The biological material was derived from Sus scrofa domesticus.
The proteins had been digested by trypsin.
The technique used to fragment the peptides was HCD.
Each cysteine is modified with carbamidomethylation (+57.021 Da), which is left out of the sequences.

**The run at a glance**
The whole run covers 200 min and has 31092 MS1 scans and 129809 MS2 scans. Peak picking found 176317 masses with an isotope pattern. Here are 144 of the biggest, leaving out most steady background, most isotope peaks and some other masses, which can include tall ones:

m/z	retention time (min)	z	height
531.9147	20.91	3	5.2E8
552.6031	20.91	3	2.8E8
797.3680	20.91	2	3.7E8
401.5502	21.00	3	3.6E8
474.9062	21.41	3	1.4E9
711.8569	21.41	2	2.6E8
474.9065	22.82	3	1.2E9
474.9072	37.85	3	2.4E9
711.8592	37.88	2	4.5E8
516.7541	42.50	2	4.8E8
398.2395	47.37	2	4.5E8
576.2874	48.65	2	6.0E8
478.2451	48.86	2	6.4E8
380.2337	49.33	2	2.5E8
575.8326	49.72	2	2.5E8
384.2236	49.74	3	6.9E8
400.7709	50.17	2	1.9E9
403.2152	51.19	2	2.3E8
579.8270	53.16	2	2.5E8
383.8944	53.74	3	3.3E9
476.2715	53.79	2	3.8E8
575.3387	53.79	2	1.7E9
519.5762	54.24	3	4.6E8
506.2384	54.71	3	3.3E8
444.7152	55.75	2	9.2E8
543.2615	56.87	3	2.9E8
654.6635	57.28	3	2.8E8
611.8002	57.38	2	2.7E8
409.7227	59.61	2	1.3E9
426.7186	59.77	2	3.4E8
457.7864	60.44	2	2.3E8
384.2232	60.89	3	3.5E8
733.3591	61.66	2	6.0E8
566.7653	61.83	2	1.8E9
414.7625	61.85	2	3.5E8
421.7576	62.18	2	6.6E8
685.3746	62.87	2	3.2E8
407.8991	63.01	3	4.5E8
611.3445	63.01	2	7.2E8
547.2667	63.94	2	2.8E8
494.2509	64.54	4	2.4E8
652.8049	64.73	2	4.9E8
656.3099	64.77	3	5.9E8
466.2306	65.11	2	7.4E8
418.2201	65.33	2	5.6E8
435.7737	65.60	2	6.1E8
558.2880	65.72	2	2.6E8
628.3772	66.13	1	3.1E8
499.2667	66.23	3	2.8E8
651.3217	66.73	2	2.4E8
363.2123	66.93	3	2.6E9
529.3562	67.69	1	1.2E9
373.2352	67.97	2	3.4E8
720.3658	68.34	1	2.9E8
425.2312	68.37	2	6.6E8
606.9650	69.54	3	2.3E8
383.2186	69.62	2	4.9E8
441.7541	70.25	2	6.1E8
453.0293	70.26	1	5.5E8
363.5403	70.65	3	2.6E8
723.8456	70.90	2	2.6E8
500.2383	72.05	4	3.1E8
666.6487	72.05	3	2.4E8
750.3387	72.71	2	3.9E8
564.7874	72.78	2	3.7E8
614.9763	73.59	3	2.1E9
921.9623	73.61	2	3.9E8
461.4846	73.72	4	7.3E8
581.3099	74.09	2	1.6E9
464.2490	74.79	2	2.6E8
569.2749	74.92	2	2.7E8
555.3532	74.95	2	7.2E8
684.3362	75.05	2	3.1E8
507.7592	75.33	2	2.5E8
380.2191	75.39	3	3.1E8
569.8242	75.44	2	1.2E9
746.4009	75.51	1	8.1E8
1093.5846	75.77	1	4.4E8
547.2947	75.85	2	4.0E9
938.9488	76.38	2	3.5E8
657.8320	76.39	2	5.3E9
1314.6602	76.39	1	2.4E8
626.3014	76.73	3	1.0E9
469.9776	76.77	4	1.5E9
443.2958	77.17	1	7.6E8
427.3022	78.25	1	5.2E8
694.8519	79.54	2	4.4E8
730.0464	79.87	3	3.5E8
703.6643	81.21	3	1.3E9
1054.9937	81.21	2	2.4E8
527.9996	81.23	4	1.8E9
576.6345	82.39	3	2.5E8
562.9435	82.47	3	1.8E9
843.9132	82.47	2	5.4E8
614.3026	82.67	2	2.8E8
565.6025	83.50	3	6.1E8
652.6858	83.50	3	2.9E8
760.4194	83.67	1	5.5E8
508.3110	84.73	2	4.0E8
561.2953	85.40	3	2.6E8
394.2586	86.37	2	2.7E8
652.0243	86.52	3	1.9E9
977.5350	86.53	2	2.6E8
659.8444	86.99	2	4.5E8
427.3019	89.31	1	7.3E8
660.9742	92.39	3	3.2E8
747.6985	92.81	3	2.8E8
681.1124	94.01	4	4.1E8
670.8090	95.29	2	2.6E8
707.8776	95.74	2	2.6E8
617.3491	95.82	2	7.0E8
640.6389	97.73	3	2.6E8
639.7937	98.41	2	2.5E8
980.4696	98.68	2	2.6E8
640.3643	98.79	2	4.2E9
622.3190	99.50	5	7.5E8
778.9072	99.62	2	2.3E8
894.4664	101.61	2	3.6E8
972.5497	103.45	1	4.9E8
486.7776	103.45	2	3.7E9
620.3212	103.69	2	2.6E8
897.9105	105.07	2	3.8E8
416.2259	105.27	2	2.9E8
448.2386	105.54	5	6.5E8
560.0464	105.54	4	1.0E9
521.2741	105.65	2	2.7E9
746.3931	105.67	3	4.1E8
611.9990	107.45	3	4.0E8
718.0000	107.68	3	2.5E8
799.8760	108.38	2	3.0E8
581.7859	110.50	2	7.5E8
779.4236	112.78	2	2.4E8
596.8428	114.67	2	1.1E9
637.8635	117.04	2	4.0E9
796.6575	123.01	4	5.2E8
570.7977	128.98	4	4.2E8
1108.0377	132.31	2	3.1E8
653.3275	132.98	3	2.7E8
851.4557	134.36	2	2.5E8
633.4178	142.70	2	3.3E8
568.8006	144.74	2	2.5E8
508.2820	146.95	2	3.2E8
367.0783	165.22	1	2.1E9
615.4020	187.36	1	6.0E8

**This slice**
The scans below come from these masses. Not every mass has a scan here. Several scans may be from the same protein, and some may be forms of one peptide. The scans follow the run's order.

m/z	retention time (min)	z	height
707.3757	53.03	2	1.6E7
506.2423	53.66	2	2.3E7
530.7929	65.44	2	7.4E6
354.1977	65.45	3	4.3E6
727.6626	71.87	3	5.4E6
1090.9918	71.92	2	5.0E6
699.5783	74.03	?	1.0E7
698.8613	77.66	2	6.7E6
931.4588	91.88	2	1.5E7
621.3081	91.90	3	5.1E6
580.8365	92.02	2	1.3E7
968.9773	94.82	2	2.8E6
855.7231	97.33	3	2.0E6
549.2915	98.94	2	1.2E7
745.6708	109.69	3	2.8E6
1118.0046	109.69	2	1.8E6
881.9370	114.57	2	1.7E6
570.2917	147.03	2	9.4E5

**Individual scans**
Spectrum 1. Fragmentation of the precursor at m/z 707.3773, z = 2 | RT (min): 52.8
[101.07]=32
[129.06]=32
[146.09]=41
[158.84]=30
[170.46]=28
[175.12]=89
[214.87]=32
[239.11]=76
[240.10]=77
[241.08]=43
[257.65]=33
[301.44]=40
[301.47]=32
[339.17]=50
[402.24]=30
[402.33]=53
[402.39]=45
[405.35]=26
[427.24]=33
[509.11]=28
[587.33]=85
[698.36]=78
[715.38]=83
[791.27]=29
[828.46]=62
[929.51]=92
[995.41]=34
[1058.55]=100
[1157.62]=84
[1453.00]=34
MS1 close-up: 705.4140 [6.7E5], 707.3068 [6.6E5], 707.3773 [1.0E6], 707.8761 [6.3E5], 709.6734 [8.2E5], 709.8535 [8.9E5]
Peptide: QQVETLQGQVQR
Estimated probability: 0.99
Runners-up: none close
Protein: Pulmonary surfactant-associated protein D (SFTPD, Q9N1X4)
Ions assigned:
101.07 → a1
175.12 → y1
239.11 → b2-H2O
240.10 → b2-NH3
339.17 → b3-NH3
402.24 → y3
587.33 → y5
698.36 → p-H2O 2+
715.38 → y6
828.46 → y7
929.51 → y8
1058.55 → y9
1157.62 → y10

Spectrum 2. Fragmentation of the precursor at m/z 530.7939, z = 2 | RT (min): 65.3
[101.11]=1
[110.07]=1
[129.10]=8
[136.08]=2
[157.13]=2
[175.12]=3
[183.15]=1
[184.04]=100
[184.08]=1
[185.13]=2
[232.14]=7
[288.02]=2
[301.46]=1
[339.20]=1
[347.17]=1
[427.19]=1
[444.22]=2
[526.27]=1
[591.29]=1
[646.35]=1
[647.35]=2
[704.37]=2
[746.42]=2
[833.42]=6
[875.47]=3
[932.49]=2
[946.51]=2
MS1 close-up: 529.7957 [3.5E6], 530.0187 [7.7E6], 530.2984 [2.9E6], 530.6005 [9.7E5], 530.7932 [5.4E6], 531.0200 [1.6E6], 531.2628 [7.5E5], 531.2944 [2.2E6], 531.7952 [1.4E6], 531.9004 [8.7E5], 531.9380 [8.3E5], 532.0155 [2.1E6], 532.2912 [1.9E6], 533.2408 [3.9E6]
Peptide: KVELFPN[+0.9840]GR
Estimated probability: 0.98
Runners-up: none close
Protein: Pulmonary surfactant-associated protein D (SFTPD, Q9N1X4)
Ions assigned:
101.11 → a1
175.12 → y1
232.14 → y2
339.20 → b3-H2O
347.17 → y3
427.19 → y4-NH3
444.22 → y4
591.29 → y5
704.37 → y6
833.42 → y7
932.49 → y8

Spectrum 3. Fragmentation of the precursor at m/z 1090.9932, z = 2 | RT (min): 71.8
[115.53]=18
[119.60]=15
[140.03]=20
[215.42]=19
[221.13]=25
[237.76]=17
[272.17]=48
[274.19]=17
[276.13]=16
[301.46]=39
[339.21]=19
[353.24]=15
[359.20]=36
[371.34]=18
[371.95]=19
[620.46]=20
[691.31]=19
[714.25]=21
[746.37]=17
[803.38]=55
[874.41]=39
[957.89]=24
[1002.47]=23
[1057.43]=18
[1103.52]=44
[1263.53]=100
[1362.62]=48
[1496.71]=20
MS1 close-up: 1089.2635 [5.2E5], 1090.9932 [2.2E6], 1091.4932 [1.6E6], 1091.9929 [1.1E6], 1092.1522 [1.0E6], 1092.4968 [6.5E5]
Peptide: TFQDAQQVCTQAGGQMASPR
Estimated probability: 0.90
Runners-up: none close
Protein: Pulmonary surfactant-associated protein D (SFTPD, Q9N1X4)
Ions assigned:
221.13 → a2
272.17 → y2
276.13 → int(FQ)
359.20 → y3
691.31 → b6
746.37 → y7
803.38 → y8
874.41 → y9
1002.47 → y10
1103.52 → y11
1263.53 → y12
1362.62 → y13

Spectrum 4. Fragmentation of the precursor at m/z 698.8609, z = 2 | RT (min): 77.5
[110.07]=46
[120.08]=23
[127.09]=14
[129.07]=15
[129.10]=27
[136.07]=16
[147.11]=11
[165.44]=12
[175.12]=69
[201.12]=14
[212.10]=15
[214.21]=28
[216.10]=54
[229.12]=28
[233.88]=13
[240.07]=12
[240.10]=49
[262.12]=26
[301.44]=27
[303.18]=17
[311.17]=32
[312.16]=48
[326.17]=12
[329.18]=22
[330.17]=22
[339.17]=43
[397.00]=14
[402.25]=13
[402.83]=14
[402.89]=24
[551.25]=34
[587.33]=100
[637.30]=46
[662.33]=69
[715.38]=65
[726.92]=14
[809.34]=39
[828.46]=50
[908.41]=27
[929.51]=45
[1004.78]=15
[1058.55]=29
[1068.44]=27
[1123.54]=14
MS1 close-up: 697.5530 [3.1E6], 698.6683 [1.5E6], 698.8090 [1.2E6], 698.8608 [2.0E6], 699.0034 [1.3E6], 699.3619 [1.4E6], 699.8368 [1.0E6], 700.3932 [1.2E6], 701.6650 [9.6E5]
Compared with scan 1, this peptide measures about 17.03 Da lighter. The peaks in common include scan 1's y1, y3, y5, y6, y7, y8 and y9.
Peptide: [-17.0265]-QQVETLQGQVQR
Estimated probability: 0.99
Runners-up: none close
Protein: Pulmonary surfactant-associated protein D (SFTPD, Q9N1X4)
Ions assigned:
175.12 → y1
201.12 → int(VE-CO)
212.10 → a2
229.12 → int(VE)
240.10 → b2
303.18 → y2
311.17 → a3
312.16 → int(VET-H2O)
330.17 → int(VET)
339.17 → b3
402.25 → y3
551.25 → b5-H2O
587.33 → y5
715.38 → y6
828.46 → y7
929.51 → y8
1058.55 → y9

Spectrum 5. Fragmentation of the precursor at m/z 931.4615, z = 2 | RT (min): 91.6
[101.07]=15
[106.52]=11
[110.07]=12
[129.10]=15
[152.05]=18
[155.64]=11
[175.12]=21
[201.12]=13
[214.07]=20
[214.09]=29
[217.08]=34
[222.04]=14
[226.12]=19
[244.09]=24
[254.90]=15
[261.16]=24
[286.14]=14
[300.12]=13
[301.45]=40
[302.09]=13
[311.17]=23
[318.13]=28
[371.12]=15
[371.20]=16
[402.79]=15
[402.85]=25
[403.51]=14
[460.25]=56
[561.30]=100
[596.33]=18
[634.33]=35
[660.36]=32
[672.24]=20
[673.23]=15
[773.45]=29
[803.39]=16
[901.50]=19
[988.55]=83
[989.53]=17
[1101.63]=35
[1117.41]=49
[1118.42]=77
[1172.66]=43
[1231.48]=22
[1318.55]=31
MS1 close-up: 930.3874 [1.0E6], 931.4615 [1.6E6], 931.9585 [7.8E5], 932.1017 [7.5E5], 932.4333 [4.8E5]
Peptide: SETENEALSQLVTAQNK
Estimated probability: 0.99
Runners-up: none close
Protein: Pulmonary surfactant-associated protein D (SFTPD, Q9N1X4)
Ions assigned:
101.07 → immonium Q
129.10 → y1-H2O
201.12 → int(LS)
217.08 → b2
244.09 → int(EN)
261.16 → y2
300.12 → b3-H2O
318.13 → b3
371.20 → y3-H2O
460.25 → y4
561.30 → y5
660.36 → y6
672.24 → b6-H2O
673.23 → b6-NH3
773.45 → y7
901.50 → y8
988.55 → y9
1101.63 → y10
1172.66 → y11

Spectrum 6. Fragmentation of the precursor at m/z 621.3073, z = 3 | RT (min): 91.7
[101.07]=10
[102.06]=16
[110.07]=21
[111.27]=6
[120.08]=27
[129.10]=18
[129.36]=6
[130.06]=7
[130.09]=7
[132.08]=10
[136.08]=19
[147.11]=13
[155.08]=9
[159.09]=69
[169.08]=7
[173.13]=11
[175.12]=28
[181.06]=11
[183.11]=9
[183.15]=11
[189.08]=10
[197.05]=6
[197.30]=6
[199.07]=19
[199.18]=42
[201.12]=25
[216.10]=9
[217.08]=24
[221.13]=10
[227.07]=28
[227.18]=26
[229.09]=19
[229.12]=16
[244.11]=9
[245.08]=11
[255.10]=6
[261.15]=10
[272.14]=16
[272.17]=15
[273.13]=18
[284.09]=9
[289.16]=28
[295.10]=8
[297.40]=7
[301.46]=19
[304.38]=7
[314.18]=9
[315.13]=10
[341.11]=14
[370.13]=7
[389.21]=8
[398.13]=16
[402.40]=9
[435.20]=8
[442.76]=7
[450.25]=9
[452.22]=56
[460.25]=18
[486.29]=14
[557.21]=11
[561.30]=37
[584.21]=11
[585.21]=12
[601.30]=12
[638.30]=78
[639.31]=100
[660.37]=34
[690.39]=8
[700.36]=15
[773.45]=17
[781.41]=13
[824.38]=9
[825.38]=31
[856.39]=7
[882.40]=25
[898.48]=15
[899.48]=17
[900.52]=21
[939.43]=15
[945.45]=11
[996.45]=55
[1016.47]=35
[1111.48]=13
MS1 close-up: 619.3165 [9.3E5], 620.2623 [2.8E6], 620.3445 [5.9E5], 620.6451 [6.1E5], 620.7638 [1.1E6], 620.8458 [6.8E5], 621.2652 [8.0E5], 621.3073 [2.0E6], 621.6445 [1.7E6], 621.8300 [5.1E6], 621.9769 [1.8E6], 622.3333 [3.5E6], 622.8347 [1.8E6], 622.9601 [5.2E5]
Same neutral mass as scan 5, at another charge and at about the same time. The peaks in common include that scan's b2, y2, y4, y5, y6 and y7.
Peptide: SETENEALSQLVTAQNK
Estimated probability: 0.90
Runners-up: none close
Protein: Pulmonary surfactant-associated protein D (SFTPD, Q9N1X4)
Ions assigned:
101.07 → immonium Q
102.06 → immonium E
129.10 → y1-H2O
130.09 → y1-NH3
147.11 → y1
189.08 → a2
199.07 → b2-H2O
217.08 → b2
261.15 → y2
389.21 → y3
460.25 → y4
561.30 → y5
660.37 → y6
773.45 → y7

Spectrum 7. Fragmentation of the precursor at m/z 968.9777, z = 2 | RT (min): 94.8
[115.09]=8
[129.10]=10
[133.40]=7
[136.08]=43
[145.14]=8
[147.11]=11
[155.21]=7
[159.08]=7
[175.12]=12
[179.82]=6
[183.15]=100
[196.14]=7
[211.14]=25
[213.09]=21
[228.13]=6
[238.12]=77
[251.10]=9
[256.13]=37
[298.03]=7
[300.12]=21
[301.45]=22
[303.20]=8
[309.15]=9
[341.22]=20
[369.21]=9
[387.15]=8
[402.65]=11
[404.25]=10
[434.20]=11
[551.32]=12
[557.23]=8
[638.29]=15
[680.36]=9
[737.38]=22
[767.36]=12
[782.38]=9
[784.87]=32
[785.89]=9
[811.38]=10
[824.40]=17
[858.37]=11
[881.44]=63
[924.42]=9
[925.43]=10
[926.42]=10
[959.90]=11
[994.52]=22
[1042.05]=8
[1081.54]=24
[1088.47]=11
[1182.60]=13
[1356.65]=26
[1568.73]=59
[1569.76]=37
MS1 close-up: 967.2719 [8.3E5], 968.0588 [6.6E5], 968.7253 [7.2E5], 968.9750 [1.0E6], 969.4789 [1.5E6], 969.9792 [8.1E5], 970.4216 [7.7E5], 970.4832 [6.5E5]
Peptide: GTPIPDSSTSLGSGEFTGVK
Estimated probability: 0.99
Runners-up: none close
Protein: Epidermal growth factor receptor substrate 15-like 1 (EPS15L1, A0A8D2BXA4)
Ions assigned:
129.10 → y1-H2O
147.11 → y1
159.08 → b2
183.15 → int(PI-CO)
211.14 → int(PI)
213.09 → int(PD)
228.13 → a3
238.12 → b3-H2O
256.13 → b3
300.12 → int(PDS)
303.20 → y3
341.22 → a4
369.21 → b4
387.15 → int(PDSS)
404.25 → y4
551.32 → y5
680.36 → y6
737.38 → y7
784.87 → y16 2+
824.40 → y8
881.44 → y9
925.43 → b10-H2O
994.52 → y10
1081.54 → y11
1182.60 → y12
1356.65 → y14
1568.73 → y16

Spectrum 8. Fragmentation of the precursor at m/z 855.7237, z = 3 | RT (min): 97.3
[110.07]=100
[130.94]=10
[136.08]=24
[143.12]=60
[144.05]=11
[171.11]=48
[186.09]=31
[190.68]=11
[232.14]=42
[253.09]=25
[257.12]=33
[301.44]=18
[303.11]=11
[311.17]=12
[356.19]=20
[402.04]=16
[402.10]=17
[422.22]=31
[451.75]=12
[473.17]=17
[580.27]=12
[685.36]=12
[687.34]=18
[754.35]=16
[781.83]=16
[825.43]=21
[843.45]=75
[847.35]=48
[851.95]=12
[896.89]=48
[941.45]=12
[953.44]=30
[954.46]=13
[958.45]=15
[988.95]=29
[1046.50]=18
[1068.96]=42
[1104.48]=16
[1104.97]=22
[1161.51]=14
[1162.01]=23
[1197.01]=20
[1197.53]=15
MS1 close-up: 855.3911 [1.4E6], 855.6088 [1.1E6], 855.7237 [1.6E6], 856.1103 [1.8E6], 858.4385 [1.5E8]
Peptide: AVANACALVMCSPM[+15.9949]EN[+0.9840]GLPGRDGR as its M+2 isotope
Estimated probability: 0.45
Runners-up: none close
Protein: Pulmonary surfactant-associated protein D (SFTPD, Q9N1X4), if the peptide is right
Ions assigned:
143.12 → a2
171.11 → b2
186.09 → int(AN)
232.14 → y2
257.12 → int(ANA)
303.11 → int(ACA)
356.19 → b4
754.35 → b8-NH3
781.83 → y14 2+
847.35 → y15 2+
896.89 → y16 2+
953.44 → y17 2+
988.95 → y18 2+
1068.96 → y19 2+
1104.48 → y20 2+
1161.51 → b11
1197.01 → y22 2+

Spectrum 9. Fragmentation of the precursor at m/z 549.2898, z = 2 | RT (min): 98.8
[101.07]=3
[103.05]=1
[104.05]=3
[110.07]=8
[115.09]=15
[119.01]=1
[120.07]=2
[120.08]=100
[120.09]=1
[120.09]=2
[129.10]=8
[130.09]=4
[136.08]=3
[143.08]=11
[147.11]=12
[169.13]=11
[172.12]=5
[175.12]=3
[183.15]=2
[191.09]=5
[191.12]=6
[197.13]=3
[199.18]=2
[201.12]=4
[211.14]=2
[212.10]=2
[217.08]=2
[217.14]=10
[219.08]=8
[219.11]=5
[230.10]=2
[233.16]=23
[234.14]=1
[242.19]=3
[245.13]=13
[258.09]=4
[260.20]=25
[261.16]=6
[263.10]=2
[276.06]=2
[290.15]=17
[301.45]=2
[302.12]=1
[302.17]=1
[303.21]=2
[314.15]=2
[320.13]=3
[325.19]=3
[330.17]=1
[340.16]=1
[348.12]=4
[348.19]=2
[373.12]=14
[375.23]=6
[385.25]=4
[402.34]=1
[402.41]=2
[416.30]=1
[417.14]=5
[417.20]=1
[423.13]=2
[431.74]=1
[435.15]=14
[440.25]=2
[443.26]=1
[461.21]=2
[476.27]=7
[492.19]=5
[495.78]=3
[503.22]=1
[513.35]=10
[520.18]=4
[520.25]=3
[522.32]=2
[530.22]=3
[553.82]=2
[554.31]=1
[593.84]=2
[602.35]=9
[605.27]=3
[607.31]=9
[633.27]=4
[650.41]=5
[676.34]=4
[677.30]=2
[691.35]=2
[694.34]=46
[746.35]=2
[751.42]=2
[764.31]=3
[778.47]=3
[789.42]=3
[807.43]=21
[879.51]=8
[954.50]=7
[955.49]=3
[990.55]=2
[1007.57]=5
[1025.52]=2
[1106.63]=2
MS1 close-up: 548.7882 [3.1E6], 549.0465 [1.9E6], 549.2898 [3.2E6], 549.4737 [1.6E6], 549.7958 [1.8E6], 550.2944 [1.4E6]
Peptide: AAFLSMTDIK as its M+1 isotope
Estimated probability: 0.99
Runners-up: none close
Protein: Pulmonary surfactant-associated protein D (SFTPD, Q9N1X4)
Ions assigned:
104.05 → immonium M
115.09 → a2
120.08 → immonium F
129.10 → y1-H2O
130.09 → y1-NH3
143.08 → b2
147.11 → y1
191.09 → int(SM-CO)
191.12 → int(AF-CO)
201.12 → int(LS)
217.08 → int(TD)
219.08 → int(SM)
219.11 → int(AF)
233.16 → int(FL-CO)
242.19 → y2-H2O
260.20 → y2
261.16 → int(FL)
290.15 → b3
302.12 → int(SMT-H2O)
320.13 → int(SMT)
348.12 → int(MTD)
348.19 → int(FLS)
375.23 → y3
435.15 → int(SMTD)
476.27 → y4
607.31 → y5
676.34 → y6-H2O
694.34 → y6
789.42 → y7-H2O
807.43 → y7
954.50 → y8
1025.52 → y9

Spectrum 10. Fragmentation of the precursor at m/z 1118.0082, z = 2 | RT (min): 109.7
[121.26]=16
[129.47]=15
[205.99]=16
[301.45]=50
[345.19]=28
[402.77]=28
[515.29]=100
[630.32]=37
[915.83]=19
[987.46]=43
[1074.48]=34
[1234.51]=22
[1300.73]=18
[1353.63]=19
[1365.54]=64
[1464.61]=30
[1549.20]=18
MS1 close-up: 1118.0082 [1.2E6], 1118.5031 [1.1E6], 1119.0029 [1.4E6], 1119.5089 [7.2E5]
Peptide: AVANACALVMCSPMEN[+0.9840]GLP[+15.9949]GR
Estimated probability: 0.90
Runners-up: none close
Protein: Pulmonary surfactant-associated protein D (SFTPD, Q9N1X4)
Ions assigned:
345.19 → y3
515.29 → y5
630.32 → y6
987.46 → y9
1074.48 → y10
1234.51 → y11
1365.54 → y12
1464.61 → y13

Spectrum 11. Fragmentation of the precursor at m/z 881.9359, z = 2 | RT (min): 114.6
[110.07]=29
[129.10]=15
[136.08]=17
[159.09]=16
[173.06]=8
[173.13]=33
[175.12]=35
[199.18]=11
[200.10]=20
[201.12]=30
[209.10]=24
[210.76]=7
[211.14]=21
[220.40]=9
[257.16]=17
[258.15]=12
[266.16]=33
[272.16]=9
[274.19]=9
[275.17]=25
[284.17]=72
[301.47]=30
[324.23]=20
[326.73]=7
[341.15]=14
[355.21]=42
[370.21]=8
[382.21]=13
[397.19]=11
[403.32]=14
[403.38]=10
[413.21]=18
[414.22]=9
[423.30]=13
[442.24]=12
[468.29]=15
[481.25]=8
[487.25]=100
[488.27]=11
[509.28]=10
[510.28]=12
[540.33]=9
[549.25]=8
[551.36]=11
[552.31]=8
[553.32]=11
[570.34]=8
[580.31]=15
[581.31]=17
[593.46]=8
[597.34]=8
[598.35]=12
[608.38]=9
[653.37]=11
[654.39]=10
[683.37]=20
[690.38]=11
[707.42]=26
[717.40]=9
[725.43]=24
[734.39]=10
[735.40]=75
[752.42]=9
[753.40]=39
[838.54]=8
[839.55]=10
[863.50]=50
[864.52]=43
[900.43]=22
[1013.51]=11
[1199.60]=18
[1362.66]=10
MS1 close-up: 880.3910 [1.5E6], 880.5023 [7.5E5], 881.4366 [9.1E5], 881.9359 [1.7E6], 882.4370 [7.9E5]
Peptide: SIAQYWLGCPVPDQK as its M+1 isotope
Estimated probability: 0.99
Runners-up: none close
Protein: Vitronectin (VTN, P48819)
Ions assigned:
129.10 → y1-H2O
136.08 → immonium Y
159.09 → immonium W
173.13 → a2
201.12 → b2
257.16 → y2-H2O
258.15 → y2-NH3
272.16 → b3
275.17 → y2
341.15 → int(PDQ)
382.21 → b4-H2O
487.25 → y4
549.25 → int(AQYW)
683.37 → y6
900.43 → y8
1013.51 → y9
1199.60 → y10
1362.66 → y11

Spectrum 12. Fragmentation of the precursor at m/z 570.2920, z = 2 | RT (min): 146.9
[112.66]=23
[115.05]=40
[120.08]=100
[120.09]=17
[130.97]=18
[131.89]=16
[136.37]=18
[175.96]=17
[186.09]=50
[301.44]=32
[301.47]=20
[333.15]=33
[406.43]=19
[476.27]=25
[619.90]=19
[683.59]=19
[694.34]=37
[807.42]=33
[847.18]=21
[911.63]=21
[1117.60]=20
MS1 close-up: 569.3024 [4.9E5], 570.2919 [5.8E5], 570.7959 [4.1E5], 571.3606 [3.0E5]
Peptide: [+43.0058]-AAFLSMTDIK
Estimated probability: 0.85
Runners-up: none close
Protein: Pulmonary surfactant-associated protein D (SFTPD, Q9N1X4)
Ions assigned:
115.05 → b1
120.08 → immonium F
186.09 → b2
333.15 → b3
476.27 → y4
694.34 → y6
807.42 → y7

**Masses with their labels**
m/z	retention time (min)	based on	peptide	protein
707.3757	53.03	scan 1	QQVETLQGQVQR	SFTPD
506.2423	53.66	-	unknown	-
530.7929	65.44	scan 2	KVELFPN[+0.9840]GR	SFTPD
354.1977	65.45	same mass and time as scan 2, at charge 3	KVELFPN[+0.9840]GR	SFTPD
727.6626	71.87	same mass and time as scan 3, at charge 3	TFQDAQQVCTQAGGQMASPR	SFTPD
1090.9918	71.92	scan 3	TFQDAQQVCTQAGGQMASPR	SFTPD
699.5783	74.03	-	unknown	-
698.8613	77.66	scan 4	[-17.0265]-QQVETLQGQVQR	SFTPD
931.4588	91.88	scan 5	SETENEALSQLVTAQNK	SFTPD
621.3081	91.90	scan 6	SETENEALSQLVTAQNK	SFTPD
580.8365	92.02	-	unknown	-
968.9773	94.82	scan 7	GTPIPDSSTSLGSGEFTGVK	EPS15L1
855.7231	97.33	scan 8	AVANACALVMCSPM[+15.9949]EN[+0.9840]GLPGRDGR as its M+2 isotope (only a guess)	SFTPD, if the peptide is right
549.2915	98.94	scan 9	AAFLSMTDIK as its M+1 isotope	SFTPD
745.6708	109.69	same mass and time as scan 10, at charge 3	AVANACALVMCSPMEN[+0.9840]GLP[+15.9949]GR	SFTPD
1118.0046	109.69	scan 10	AVANACALVMCSPMEN[+0.9840]GLP[+15.9949]GR	SFTPD
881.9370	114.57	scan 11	SIAQYWLGCPVPDQK as its M+1 isotope	VTN
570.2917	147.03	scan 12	[+43.0058]-AAFLSMTDIK	SFTPD

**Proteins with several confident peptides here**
- Scans 1, 2, 3, 4, 5, 6, 9, 10 and 12: 6 peptides of Pulmonary surfactant-associated protein D (SFTPD, Q9N1X4). These scans cover residues 30-50, 229-240, 250-258 and 273-319 of its 378 residues. Scan 8 may belong here too.